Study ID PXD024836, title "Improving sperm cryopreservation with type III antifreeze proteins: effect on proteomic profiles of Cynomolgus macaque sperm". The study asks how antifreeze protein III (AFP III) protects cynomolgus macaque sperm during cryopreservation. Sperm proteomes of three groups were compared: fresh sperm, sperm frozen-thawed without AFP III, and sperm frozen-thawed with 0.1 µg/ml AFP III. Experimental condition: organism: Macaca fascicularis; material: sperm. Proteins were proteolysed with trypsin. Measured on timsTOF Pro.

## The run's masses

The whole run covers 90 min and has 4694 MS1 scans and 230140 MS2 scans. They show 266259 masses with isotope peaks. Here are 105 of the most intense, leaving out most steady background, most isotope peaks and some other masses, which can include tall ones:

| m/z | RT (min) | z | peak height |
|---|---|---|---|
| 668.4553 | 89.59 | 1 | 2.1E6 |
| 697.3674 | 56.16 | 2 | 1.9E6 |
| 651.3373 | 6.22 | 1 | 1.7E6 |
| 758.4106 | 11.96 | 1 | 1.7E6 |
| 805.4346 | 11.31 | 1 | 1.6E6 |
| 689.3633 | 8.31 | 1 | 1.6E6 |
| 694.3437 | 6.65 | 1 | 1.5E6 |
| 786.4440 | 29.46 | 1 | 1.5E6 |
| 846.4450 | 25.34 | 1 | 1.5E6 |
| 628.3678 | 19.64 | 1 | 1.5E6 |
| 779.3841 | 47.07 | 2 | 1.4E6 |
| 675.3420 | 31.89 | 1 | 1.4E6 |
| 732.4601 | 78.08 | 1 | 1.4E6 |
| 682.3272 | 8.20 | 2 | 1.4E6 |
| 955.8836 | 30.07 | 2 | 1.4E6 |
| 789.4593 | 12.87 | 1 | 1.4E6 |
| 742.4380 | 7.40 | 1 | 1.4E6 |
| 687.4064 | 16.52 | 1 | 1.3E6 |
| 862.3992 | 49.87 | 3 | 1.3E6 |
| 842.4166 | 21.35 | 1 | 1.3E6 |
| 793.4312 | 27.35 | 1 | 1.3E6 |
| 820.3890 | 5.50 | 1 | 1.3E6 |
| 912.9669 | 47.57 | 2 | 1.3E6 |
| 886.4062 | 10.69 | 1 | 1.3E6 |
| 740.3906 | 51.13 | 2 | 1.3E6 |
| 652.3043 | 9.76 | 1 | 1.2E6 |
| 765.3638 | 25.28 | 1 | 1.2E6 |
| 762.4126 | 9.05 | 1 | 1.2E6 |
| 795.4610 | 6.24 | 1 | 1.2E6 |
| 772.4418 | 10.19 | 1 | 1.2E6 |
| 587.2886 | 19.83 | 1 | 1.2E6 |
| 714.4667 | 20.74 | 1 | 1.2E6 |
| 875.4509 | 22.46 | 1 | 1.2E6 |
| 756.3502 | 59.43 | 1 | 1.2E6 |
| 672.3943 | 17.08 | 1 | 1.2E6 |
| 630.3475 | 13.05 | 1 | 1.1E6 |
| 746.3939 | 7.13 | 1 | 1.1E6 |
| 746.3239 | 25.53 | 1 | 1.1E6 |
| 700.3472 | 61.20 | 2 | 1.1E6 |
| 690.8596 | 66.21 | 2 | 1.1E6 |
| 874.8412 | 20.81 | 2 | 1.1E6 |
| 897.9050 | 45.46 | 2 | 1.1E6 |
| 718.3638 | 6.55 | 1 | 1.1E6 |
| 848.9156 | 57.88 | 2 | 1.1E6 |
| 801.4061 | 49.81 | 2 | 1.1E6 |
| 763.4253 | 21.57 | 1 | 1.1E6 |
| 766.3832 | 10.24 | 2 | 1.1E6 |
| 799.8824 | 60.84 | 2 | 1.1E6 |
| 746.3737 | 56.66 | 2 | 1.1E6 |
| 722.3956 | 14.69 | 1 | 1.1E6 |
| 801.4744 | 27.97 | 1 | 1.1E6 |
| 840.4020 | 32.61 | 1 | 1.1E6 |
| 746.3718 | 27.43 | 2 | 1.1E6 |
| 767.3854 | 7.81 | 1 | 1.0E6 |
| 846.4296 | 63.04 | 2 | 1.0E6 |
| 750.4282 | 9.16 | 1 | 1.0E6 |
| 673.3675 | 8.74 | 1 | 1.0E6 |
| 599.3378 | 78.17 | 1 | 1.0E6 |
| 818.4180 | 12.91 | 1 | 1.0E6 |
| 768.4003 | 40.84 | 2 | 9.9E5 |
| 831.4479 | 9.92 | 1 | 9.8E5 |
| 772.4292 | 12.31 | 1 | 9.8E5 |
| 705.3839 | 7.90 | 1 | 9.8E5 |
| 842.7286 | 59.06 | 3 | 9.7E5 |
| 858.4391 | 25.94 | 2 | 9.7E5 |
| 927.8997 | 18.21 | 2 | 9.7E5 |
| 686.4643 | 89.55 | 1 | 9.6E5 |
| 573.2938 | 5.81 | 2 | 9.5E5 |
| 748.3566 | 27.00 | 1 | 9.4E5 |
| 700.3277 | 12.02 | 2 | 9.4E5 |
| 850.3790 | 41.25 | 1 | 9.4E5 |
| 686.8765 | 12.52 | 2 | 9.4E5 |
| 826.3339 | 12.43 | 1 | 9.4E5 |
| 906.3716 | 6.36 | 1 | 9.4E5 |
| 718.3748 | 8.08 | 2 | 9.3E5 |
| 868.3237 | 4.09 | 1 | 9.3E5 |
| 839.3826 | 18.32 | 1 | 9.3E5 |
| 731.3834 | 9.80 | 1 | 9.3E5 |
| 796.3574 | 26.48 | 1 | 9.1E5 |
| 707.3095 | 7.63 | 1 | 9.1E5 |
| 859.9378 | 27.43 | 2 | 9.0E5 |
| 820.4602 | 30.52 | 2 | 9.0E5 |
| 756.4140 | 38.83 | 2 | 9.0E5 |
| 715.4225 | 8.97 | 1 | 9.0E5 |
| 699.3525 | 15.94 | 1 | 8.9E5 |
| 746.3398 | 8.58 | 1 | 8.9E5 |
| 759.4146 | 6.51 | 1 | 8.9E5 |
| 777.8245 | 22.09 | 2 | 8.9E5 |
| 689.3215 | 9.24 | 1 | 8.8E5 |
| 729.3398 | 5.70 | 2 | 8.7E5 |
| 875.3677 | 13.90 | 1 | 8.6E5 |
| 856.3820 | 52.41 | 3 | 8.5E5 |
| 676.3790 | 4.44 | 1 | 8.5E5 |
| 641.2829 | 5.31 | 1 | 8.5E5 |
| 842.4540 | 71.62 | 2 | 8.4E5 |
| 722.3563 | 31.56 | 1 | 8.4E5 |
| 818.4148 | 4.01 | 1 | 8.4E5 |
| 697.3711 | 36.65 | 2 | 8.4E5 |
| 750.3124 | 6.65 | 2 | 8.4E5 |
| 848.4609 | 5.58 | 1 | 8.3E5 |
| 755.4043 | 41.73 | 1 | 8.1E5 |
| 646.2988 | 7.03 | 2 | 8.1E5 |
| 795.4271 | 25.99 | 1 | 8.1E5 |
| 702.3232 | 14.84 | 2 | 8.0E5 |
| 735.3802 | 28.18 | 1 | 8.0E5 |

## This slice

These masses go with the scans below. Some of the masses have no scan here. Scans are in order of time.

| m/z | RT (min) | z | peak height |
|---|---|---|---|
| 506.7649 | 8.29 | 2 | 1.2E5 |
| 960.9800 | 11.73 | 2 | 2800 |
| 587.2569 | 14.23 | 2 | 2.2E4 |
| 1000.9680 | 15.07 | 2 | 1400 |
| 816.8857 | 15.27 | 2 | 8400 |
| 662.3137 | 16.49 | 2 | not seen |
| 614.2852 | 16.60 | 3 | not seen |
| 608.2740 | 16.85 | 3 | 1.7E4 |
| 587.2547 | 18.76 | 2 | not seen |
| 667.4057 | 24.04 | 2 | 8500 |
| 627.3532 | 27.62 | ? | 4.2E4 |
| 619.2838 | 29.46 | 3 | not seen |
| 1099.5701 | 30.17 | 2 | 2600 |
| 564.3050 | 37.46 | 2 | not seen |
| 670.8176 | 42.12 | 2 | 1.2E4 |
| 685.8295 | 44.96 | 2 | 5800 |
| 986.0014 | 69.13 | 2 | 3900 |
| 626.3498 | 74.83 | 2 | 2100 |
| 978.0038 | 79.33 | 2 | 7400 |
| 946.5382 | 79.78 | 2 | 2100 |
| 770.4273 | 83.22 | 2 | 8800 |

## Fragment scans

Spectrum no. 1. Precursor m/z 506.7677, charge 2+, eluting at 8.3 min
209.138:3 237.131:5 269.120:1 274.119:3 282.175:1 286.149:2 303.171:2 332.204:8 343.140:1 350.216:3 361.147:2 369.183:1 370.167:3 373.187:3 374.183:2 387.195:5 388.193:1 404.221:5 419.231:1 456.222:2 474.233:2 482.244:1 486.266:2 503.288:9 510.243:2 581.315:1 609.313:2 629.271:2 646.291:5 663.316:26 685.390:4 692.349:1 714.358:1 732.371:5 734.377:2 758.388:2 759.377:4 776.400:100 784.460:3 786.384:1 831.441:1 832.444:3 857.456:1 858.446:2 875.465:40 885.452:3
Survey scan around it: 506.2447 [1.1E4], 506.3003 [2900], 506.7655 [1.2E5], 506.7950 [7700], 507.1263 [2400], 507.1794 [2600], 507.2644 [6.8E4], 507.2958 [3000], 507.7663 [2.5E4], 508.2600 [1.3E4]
Peaks accounted for: 209.14: a2 | 237.13: b2 | 274.12: int(LC(cam)) | 286.15: y2-NH3 | 303.17: y2 | 332.20: b3-H2O | 343.14: int(C(cam)VT-H2O) | 350.22: b3 | 361.15: int(C(cam)VT) | 373.19: int(VLC(cam)) | 387.20: y3-NH3 | 404.22: y3 | 474.23: int(LC(cam)VT) | 486.27: y4-NH3 | 503.29: y4 | 510.24: b4 | 581.32: a5 | 609.31: b5 | 646.29: y5-NH3 | 663.32: y5 | 692.35: b6-H2O | 758.39: y6-H2O | 759.38: y6-NH3 | 776.40: y6 | 857.46: y7-H2O | 858.45: y7-NH3 | 875.47: y7
Suggested sequence: HVLC(cam)VTQR
How sure: 99%

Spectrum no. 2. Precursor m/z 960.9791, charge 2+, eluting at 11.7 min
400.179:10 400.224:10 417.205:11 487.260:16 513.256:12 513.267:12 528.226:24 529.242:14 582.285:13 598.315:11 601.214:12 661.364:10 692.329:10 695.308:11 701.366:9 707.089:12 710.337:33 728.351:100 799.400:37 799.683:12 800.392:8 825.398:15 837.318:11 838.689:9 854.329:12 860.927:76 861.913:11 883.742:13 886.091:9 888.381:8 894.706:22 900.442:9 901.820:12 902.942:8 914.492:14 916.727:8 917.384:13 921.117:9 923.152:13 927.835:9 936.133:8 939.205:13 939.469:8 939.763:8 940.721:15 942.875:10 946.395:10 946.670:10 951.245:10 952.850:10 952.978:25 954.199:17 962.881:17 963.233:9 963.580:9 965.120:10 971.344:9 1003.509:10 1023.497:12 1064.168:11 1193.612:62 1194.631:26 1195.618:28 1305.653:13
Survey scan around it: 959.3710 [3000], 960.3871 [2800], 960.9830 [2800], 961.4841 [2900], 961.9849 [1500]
Peaks accounted for: 400.18: int(PSQS) | 400.22: y3 | 487.26: y4 | 513.27: b5 | 582.29: b6-H2O | 710.34: b7-H2O | 728.35: b7 | 799.40: y7 | 825.40: b8 | 860.93: y16++ | 900.44: y8 | 902.94: y17-NH3++ | 1003.51: b10-H2O | 1193.61: y11
Suggested sequence: VTPSQSQPPVTPSQSQPR
How sure: 90%

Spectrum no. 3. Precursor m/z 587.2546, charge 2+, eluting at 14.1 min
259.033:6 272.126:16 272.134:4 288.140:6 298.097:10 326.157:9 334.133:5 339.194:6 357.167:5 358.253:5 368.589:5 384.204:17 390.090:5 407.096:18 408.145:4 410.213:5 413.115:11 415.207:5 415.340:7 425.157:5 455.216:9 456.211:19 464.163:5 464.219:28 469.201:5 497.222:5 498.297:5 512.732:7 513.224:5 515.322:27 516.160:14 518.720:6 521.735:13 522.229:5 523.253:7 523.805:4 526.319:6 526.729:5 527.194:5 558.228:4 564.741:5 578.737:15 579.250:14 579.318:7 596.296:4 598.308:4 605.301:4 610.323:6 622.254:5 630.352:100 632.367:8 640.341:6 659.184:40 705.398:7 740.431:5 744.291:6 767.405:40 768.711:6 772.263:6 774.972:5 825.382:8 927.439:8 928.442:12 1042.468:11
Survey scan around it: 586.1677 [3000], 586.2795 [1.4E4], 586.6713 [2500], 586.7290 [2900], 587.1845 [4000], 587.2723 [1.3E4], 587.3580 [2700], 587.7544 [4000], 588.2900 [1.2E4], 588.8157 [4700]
Peaks accounted for: 272.13: y2-NH3 | 384.20: y6++ | 407.10: b3 | 455.22: y7-H2O++ | 464.22: y7++ | 498.30: y4-NH3 | 512.73: y8-H2O++ | 513.22: y8-NH3++ | 515.32: y4 | 521.74: y8++ | 578.74: precursor-NH3++ | 630.35: y5 | 659.18: b5 | 767.41: y6 | 772.26: b6 | 927.44: y7 | 1042.47: y8
Suggested sequence: MDC(cam)HDLLNR
How sure: 99%

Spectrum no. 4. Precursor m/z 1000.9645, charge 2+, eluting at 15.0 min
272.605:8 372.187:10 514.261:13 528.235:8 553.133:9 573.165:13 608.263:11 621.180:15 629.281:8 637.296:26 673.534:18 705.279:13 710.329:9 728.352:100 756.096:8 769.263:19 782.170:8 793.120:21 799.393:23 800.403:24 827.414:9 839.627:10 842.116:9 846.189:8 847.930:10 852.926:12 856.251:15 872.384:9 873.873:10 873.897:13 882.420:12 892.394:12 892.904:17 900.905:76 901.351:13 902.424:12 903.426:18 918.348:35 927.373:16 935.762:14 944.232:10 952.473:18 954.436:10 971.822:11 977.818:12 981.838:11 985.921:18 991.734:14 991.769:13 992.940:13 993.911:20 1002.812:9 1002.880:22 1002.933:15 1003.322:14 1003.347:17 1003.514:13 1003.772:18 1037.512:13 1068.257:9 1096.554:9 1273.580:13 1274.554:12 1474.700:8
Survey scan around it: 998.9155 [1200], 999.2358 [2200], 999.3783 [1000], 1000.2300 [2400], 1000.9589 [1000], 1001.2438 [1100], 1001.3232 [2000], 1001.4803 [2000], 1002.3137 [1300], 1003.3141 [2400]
Relative to scan 2, the neutral mass is about 79.97 Da heavier. Shared peaks include scan 2's b7 and y7. Shifted by that mass, divided by the ion's charge: scan 2's y11 to 1273.58, y16++ to 900.91.
Peaks accounted for: 528.24: int(PSQSQ) | 637.30: y11++ | 710.33: b7-H2O | 728.35: b7 | 799.39: y7 | 882.42: y8-H3PO4 | 892.39: y16-NH3++ | 900.91: y16++ | 1003.51: b10-H2O | 1273.58: y11
Suggested sequence: VTPSQSQPPVT(ph)PSQSQPR
How sure: 55%
Other contenders: other [45%]

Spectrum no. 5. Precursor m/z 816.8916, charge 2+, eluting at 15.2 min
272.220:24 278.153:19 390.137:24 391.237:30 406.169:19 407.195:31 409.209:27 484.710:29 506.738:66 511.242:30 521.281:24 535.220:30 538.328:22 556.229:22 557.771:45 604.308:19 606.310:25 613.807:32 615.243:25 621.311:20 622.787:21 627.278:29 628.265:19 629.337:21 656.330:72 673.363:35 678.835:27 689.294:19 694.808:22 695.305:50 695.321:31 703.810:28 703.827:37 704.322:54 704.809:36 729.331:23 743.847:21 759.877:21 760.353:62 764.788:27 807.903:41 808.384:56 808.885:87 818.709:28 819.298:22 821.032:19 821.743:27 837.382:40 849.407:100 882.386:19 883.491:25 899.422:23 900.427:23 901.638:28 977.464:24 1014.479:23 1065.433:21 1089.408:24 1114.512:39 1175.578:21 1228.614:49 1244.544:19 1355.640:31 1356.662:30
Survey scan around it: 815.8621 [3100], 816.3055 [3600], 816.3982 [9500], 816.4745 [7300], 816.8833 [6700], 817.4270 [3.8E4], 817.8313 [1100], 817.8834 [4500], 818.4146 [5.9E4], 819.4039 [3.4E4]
Peaks accounted for: 278.15: y2 | 407.20: y3 | 506.74: b8++ | 557.77: y9++ | 604.31: y5-NH3 | 613.81: b10++ | 621.31: y5 | 656.33: b5 | 694.81: y11-H2O++ | 695.31: y11-NH3++ | 703.83: y11++ | 704.32: y11++ isotope | 743.85: b12++ | 760.35: y12++ | 807.90: precursor-H2O++ | 808.38: precursor-NH3++ | 808.89: precursor-NH3++ isotope | 849.41: y7 | 977.46: y8 | 1114.51: y9 | 1355.64: b11
Suggested sequence: LLYEHQNNLTEMK
How sure: 99%

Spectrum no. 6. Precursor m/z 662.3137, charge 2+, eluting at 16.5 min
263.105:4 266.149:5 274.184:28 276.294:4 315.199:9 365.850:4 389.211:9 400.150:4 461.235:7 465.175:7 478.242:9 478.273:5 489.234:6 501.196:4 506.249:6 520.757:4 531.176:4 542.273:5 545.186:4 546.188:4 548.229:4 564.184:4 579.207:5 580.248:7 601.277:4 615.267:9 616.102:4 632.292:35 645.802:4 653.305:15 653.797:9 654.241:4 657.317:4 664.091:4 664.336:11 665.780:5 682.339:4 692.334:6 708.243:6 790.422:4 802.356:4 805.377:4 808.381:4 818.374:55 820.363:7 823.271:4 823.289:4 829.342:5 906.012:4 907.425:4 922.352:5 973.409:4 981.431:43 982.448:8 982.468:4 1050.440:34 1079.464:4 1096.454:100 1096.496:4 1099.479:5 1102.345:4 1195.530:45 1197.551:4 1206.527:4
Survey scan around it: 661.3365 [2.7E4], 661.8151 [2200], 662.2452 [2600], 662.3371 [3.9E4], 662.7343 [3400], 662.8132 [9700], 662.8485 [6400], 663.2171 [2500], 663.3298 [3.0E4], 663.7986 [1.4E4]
Peaks accounted for: 274.18: y2 | 315.20: a3 | 389.21: y3 | 489.23: b4-NH3 | 506.25: b4 | 615.27: y5-NH3 | 632.29: y5 | 653.31: precursor-H2O++ | 653.80: precursor-NH3++ | 664.34: a5 | 692.33: b5 | 818.37: y6 | 981.43: y7 | 1050.44: b8 | 1096.45: y8 | 1195.53: y9
Suggested sequence: KVDYWNEDVR
How sure: 99%

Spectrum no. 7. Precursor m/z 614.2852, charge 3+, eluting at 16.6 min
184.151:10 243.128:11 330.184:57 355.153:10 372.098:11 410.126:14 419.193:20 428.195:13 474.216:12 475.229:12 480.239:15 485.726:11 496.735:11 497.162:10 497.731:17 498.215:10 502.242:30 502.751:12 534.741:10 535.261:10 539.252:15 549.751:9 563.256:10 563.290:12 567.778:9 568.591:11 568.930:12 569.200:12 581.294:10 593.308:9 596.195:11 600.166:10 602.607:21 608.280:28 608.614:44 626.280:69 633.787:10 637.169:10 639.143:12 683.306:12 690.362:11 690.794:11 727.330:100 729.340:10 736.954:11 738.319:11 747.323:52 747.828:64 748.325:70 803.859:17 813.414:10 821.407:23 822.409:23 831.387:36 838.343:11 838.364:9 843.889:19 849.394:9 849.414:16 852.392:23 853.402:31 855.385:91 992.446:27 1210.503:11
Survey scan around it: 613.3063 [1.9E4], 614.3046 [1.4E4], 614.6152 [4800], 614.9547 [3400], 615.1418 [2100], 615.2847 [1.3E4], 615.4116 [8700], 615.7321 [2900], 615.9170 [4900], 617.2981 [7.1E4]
Peaks accounted for: 330.18: b3-H2O | 419.19: y8-H2O++ | 428.20: y8++ | 496.74: y9++ | 539.25: y5 | 608.28: b10++ | 608.61: precursor-NH3+++ | 626.28: y6 | 727.33: y7 | 738.32: y13-H2O++ | 747.32: y13++ | 747.83: y13++ isotope | 748.33: y13++ 2nd isotope | 803.86: y14++ | 821.41: a7 | 822.41: a7 isotope | 831.39: b7-H2O | 838.36: y8-NH3 | 843.89: y15-NH3++ | 849.41: b7 | 852.39: y15++ | 855.39: y8 | 992.45: y9 | 1210.50: y11
Suggested sequence: HPLPWSMHQTSSGYGR
How sure: 99%

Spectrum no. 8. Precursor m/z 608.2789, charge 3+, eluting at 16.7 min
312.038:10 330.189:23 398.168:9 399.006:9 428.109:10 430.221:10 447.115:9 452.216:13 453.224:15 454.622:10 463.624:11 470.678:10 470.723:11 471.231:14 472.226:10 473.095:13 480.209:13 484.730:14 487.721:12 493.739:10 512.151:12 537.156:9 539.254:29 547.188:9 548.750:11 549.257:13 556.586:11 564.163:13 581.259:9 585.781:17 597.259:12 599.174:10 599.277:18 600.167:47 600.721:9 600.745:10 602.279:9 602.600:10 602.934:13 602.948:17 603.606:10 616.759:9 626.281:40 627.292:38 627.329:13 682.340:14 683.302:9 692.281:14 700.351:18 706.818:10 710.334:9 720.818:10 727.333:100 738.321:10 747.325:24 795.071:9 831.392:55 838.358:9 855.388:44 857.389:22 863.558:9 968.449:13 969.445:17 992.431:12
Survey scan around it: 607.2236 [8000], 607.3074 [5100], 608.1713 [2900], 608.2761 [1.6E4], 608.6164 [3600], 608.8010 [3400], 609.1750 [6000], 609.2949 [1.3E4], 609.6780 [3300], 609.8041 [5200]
Peaks accounted for: 330.19: b3-H2O | 452.22: y4 | 484.73: b8++ | 487.72: y9-H2O++ | 539.25: y5 | 548.75: b9++ | 549.26: b9++ isotope | 599.28: b10++ | 602.28: precursor-H2O+++ | 602.60: precursor-NH3+++ | 602.93: precursor-NH3+++ isotope | 626.28: y6 | 682.34: b6-H2O | 700.35: b6 | 727.33: y7 | 738.32: y13++ | 831.39: b7 | 838.36: y8-NH3 | 855.39: y8 | 968.45: b8 | 992.43: y9
Suggested sequence: HPLPWS(-h2o)MHQTSSGYGR
How sure: 35%
Other contenders: other [65%]

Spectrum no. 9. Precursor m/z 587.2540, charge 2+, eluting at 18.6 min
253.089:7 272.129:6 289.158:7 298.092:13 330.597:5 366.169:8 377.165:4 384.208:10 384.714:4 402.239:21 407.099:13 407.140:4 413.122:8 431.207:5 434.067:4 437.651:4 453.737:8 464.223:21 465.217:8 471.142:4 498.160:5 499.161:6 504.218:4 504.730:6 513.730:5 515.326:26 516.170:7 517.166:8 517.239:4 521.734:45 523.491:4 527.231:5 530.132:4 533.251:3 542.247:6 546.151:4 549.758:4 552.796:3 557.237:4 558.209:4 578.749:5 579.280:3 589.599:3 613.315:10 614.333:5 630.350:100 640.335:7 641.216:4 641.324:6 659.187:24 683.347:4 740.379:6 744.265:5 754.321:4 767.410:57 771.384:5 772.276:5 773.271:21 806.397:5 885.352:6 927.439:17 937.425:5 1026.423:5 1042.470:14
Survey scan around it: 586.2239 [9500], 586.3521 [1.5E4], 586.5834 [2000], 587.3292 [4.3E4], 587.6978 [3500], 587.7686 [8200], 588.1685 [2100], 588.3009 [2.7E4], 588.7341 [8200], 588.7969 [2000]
The same precursor as scan 3, but 4 min later. Recurring here: scan 3's y4, y5, y6, y6++, y7, y7++, y8 and y8++.
Peaks accounted for: 253.09: int(HD) | 272.13: y2-NH3 | 289.16: y2 | 298.09: int(C(cam)H) | 384.21: y6++ | 402.24: y3 | 407.10: b3 | 413.12: int(DC(cam)H) | 464.22: y7++ | 515.33: y4 | 521.73: y8++ | 578.75: precursor-NH3++ | 613.32: y5-NH3 | 630.35: y5 | 659.19: b5 | 767.41: y6 | 772.28: b6 | 885.35: b7 | 927.44: y7 | 1042.47: y8
Suggested sequence: MDC(cam)HDLLNR
How sure: 99%

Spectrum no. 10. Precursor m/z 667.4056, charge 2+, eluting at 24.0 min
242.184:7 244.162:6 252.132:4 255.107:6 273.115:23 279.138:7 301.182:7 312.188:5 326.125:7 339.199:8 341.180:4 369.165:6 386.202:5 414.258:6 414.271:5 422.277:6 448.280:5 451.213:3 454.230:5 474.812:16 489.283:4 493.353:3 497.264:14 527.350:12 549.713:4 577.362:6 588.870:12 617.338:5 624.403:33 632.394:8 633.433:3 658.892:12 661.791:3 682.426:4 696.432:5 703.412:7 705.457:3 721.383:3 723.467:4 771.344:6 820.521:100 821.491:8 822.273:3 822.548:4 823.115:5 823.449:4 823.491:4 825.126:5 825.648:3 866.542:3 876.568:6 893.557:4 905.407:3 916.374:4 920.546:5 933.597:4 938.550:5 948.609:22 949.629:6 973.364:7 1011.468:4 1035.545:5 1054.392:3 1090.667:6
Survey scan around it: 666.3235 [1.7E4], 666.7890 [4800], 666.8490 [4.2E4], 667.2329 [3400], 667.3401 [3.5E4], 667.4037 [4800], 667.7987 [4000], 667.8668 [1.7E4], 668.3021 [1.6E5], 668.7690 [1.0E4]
Peaks accounted for: 242.18: int(LK) | 244.16: y2 | 255.11: b3-H2O | 273.12: b3 | 301.18: y3 | 386.20: b4 | 414.27: y4 | 474.81: y9++ | 497.26: b5-NH3 | 527.35: y5 | 577.36: int(PVPLIG) | 624.40: y6 | 658.89: precursor-NH3++ | 723.47: y7 | 820.52: y8 | 920.55: b9 | 948.61: y9 | 1090.67: b11
Suggested sequence: ASNLKPVPLIGPK
How sure: 99%

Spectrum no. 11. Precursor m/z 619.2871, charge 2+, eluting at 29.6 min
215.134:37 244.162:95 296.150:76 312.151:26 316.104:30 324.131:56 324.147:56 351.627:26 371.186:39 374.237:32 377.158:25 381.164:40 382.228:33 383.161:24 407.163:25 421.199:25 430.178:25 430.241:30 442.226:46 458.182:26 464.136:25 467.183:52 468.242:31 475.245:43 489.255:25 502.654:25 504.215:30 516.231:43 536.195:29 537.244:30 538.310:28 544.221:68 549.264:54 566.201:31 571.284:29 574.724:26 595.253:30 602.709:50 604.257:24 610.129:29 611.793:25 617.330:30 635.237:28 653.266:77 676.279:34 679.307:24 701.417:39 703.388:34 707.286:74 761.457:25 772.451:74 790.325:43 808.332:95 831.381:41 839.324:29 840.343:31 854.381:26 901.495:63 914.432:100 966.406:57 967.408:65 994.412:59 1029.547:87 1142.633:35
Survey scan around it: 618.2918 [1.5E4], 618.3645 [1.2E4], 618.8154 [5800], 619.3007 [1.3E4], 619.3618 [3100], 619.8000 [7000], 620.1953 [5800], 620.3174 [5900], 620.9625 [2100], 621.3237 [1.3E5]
Peaks accounted for: 244.16: y2 | 296.15: a2 | 324.15: b2 | 381.16: b3 | 430.24: y3 | 516.23: a4 | 544.22: b4 | 707.29: b5 | 790.33: b6-H2O | 808.33: b6 | 914.43: y7 | 994.41: b7
Suggested sequence: HWGYYTWPK
How sure: 99%

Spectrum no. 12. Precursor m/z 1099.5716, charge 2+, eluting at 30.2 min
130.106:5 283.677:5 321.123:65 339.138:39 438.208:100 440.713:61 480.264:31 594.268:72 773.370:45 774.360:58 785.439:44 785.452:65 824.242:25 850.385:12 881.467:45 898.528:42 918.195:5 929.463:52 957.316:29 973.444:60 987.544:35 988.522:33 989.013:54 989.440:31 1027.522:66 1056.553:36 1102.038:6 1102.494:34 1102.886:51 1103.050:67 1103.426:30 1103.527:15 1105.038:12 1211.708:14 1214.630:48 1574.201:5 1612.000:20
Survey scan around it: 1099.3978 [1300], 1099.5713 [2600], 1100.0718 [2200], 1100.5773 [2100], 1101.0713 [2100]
Peaks accounted for: 339.14: b3 | 438.21: b4 | 594.27: b11++ | 773.37: b7 | 785.45: y8 | 898.53: y9 | 987.54: y19++ | 989.44: b9
Suggested sequence: SHNVPHTSEPTLIGTLGNPVK
How sure: 90%

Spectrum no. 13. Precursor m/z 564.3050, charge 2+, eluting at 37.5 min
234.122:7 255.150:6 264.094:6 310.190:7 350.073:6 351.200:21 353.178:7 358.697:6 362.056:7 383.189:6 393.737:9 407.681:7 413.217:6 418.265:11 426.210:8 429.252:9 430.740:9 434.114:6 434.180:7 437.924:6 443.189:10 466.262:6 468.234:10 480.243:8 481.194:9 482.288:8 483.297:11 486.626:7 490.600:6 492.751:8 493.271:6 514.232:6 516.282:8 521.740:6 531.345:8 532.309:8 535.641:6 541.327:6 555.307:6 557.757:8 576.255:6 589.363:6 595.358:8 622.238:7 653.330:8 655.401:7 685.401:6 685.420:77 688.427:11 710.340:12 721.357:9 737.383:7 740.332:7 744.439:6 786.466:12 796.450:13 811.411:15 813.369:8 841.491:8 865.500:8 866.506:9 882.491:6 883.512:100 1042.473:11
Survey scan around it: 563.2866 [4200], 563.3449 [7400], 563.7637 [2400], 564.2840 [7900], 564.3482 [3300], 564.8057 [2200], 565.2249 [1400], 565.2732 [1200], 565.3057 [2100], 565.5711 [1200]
Peaks accounted for: 353.18: int(PTPG) | 393.74: y8++ | 418.27: y4 | 443.19: b4 | 466.26: int(PTPGL) | 531.35: y5 | 532.31: precursor-CH4SO++ | 555.31: precursor-H2O++ | 685.42: y7 | 710.34: b7 | 786.47: y8 | 811.41: b8 | 865.50: y9-H2O | 866.51: y9-NH3 | 883.51: y9
Suggested sequence: PM(ox)PTPGLTLGK
How sure: 99%

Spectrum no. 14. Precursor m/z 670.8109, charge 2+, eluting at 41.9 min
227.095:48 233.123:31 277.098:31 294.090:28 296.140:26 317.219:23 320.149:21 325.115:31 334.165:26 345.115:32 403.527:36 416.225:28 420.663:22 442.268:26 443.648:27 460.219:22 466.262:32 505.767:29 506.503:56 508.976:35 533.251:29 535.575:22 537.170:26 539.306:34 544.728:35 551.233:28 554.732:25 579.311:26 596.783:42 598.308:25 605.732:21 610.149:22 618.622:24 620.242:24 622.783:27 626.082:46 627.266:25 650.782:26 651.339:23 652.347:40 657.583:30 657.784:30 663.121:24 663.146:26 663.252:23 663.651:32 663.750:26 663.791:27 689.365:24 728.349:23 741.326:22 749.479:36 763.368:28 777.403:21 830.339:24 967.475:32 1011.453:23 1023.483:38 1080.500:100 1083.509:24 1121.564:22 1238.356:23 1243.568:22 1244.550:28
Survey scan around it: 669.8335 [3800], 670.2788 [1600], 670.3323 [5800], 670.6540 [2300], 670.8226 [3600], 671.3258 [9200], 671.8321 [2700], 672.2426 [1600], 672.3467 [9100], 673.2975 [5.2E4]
Peaks accounted for: 466.26: y4 | 651.34: y6 | 1023.48: y9 | 1080.50: y10 | 1243.57: y11
Suggested sequence: PYGGWEGQATFK
How sure: 80%
Other contenders: other [20%]

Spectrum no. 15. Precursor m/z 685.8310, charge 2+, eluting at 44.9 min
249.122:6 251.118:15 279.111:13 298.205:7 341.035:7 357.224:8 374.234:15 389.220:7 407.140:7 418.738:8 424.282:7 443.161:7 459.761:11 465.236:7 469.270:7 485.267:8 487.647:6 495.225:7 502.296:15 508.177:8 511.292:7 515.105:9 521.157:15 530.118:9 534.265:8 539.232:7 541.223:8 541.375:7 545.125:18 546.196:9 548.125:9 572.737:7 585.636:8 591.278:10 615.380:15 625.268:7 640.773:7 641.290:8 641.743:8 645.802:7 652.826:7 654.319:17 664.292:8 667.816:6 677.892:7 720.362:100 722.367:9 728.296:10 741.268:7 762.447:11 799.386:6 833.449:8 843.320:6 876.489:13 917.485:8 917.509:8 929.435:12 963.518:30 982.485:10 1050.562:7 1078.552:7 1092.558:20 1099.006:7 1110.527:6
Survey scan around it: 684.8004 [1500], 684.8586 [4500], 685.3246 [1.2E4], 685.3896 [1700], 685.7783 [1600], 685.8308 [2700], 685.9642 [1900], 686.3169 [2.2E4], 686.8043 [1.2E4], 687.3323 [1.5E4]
Peaks accounted for: 251.12: a2 | 279.11: b2 | 374.23: y3 | 485.27: y4-NH3 | 502.30: y4 | 615.38: y5 | 762.45: y6 | 876.49: y7 | 963.52: y8 | 1092.56: y9 | 1110.53: b9
Suggested sequence: MFESNFIQINK
How sure: 99%

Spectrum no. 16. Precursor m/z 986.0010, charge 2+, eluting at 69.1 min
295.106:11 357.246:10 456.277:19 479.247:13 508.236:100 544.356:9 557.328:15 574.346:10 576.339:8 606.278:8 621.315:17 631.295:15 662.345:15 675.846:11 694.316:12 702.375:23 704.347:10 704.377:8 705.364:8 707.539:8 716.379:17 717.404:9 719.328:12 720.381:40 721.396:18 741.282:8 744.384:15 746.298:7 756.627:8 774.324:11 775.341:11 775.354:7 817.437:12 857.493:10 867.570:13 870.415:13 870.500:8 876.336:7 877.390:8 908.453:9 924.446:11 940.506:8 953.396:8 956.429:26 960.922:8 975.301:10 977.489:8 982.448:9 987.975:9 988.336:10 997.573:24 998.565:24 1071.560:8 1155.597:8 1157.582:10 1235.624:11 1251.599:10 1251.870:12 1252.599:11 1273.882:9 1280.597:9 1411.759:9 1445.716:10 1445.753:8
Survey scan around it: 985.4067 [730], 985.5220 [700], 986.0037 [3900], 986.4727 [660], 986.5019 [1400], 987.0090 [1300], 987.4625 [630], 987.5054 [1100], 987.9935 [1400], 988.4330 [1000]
Peaks accounted for: 456.28: b4 | 508.24: y4 | 557.33: b5 | 621.32: y5 | 702.38: b6-H2O | 704.35: y6-H2O | 720.38: b6 | 817.44: b7 | 956.43: y8 | 977.49: precursor-NH3++ | 997.57: b9-H2O | 1251.60: y11 | 1252.60: y11 isotope | 1445.75: b13-H2O
Suggested sequence: TLLQTYPVVSM(ox)TLPQTY
How sure: 90%

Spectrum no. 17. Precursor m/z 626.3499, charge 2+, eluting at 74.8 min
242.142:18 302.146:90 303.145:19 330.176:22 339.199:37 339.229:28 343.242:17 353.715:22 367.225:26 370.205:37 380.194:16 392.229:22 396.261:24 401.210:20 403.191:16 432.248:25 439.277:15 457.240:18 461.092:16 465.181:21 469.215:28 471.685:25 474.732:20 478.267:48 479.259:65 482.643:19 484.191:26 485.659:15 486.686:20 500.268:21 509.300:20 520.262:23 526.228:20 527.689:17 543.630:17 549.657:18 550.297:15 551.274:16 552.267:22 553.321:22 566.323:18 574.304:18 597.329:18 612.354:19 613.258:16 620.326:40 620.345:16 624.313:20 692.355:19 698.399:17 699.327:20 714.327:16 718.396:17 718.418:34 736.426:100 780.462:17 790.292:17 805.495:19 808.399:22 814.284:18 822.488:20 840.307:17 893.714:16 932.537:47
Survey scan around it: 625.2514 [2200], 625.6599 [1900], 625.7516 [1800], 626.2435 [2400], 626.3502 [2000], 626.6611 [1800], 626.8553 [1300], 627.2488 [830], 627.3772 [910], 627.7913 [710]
Peaks accounted for: 302.15: y2 | 339.20: b3 | 403.19: y3 | 509.30: int(PIGVAA) | 566.32: b6 | 597.33: y5-H2O | 620.33: b7-NH3 | 718.42: b8-H2O | 736.43: b8 | 932.54: b10-H2O
Suggested sequence: QPIGVAAVITPW
How sure: 65%
Other contenders: other [35%]

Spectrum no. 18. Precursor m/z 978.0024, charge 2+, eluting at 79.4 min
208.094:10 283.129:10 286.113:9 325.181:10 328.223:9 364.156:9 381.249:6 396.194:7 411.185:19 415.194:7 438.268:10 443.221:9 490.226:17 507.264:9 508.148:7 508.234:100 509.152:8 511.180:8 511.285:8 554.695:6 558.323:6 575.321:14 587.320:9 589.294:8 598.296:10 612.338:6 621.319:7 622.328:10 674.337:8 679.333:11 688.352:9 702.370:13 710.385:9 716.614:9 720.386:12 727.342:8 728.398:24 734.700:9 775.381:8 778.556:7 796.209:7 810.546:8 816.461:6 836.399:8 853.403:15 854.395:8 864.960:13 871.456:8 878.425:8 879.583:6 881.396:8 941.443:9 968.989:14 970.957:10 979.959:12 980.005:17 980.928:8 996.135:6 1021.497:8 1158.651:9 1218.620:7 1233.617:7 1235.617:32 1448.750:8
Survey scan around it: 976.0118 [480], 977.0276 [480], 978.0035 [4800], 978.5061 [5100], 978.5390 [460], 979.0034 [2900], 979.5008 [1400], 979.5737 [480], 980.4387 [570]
Against scan 16, this peptide measures about 16.00 Da lighter. Shared peaks include that scan's b6, y4 and y5. Shifted by that mass: scan 16's y11 to 1235.62.
Peaks accounted for: 283.13: y2 | 328.22: b3 | 411.19: y3 | 438.27: b4-H2O | 490.23: y4-H2O | 508.23: y4 | 621.32: y5 | 702.37: b6-H2O | 720.39: b6 | 853.40: y7 | 968.99: precursor-H2O++ | 1021.50: y9-H2O | 1218.62: y11-NH3 | 1235.62: y11
Suggested sequence: TLLQTYPVVSMTLPQTY
How sure: 90%

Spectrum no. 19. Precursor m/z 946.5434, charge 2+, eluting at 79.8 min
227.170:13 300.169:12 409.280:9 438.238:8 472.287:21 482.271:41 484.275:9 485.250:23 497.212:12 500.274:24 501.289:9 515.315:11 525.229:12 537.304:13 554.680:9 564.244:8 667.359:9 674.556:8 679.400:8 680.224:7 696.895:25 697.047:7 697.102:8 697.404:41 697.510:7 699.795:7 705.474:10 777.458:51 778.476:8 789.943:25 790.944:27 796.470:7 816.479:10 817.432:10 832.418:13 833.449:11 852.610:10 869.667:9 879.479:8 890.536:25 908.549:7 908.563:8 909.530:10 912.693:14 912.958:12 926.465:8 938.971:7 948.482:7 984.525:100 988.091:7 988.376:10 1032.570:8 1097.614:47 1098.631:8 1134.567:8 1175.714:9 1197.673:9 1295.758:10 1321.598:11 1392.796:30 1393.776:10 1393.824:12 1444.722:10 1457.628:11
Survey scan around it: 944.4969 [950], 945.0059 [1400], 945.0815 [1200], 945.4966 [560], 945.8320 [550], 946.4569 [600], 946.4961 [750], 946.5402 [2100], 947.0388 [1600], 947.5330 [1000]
Peaks accounted for: 227.17: b2 | 409.28: int(PVVL) | 472.29: a4 | 482.27: b4-H2O | 500.27: b4 | 515.32: y5 | 696.90: y14++ | 777.46: b7-H2O | 789.94: y15++ | 833.45: y16++ | 890.54: b8-H2O | 908.56: b8 | 984.53: y10 | 1097.61: y11 | 1175.71: b11 | 1295.76: y13 | 1392.80: y14
Suggested sequence: ILSWPVVLPAVDSPLSAK
How sure: 90%

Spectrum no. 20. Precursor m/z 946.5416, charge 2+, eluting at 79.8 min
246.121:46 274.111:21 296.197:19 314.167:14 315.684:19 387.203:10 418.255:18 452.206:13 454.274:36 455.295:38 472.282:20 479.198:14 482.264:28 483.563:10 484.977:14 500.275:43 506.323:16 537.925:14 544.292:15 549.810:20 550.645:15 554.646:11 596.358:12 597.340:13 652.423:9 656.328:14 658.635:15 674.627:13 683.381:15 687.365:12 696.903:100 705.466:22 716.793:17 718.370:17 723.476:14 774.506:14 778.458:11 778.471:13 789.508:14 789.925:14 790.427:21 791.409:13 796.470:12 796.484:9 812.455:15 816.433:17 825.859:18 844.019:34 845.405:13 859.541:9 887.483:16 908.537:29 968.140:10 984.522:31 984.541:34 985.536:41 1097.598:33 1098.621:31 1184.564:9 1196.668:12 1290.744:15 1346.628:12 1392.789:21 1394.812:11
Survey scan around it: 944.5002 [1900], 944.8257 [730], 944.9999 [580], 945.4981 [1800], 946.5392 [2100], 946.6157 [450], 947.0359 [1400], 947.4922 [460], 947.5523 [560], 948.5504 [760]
The same precursor as scan 19 and at about the same time. Shared peaks include scan 19's y10, y14 and y14++.
Peaks accounted for: 296.20: b3-H2O | 597.34: b5 | 696.90: y14++ | 816.43: y8 | 887.48: y9 | 984.54: y10 | 985.54: y10 isotope | 1196.67: y12 | 1290.74: b12 | 1392.79: y14
Suggested sequence: ILSWPVVLPAVDSPLSAK
How sure: 90%

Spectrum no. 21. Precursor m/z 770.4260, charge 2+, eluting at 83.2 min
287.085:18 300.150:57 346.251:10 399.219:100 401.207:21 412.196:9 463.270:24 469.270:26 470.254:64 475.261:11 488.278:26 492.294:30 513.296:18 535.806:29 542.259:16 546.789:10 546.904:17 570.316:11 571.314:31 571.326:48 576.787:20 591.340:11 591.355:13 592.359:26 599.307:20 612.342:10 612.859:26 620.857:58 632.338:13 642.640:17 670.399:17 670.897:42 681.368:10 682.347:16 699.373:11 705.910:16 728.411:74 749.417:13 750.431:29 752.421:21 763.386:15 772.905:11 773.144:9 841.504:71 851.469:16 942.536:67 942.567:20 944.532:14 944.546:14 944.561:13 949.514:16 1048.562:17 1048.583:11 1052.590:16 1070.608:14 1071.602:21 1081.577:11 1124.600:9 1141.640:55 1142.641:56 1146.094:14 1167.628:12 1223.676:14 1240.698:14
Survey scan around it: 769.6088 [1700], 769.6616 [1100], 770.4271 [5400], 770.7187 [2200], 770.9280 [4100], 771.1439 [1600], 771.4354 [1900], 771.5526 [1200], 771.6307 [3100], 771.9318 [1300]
Peaks accounted for: 300.15: b3 | 399.22: b4 | 463.27: y8-NH3++ | 470.25: b5 | 475.26: b9++ | 492.29: y4 | 535.81: y9++ | 571.33: y10++ | 591.36: y5 | 612.34: y11-NH3++ | 620.86: y11++ | 670.40: y12++ | 681.37: b7-H2O | 682.35: b7-NH3 | 699.37: b7 | 705.91: y13++ | 728.41: y6 | 841.50: y7 | 942.57: y8 | 949.51: b9 | 1048.58: b10 | 1052.59: y9-H2O | 1070.61: y9 | 1124.60: y10-NH3 | 1141.64: y10 | 1142.64: y10 isotope | 1223.68: y11-NH3 | 1240.70: y11
Suggested sequence: (ac)-SAVVAQTLHVFGLR
How sure: 99%

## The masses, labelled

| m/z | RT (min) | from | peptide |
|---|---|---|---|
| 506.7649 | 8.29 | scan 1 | HVLC(cam)VTQR |
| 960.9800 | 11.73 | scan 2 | VTPSQSQPPVTPSQSQPR |
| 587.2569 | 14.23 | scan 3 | MDC(cam)HDLLNR |
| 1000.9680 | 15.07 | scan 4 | VTPSQSQPPVT(ph)PSQSQPR (uncertain) |
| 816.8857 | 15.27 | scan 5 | LLYEHQNNLTEMK |
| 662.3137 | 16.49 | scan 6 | KVDYWNEDVR |
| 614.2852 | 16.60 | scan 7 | HPLPWSMHQTSSGYGR |
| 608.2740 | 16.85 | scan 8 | HPLPWS(-h2o)MHQTSSGYGR (only a guess) |
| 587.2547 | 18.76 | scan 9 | MDC(cam)HDLLNR |
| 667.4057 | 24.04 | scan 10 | ASNLKPVPLIGPK |
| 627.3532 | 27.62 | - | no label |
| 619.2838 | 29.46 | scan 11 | HWGYYTWPK |
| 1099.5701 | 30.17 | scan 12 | SHNVPHTSEPTLIGTLGNPVK |
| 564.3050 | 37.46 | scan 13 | PM(ox)PTPGLTLGK |
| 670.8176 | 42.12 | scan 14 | PYGGWEGQATFK (uncertain) |
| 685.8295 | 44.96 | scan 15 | MFESNFIQINK |
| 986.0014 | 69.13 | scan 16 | TLLQTYPVVSM(ox)TLPQTY |
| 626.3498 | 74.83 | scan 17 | QPIGVAAVITPW (uncertain) |
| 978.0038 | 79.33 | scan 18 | TLLQTYPVVSMTLPQTY |
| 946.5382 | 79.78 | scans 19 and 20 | ILSWPVVLPAVDSPLSAK |
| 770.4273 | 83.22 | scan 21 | (ac)-SAVVAQTLHVFGLR |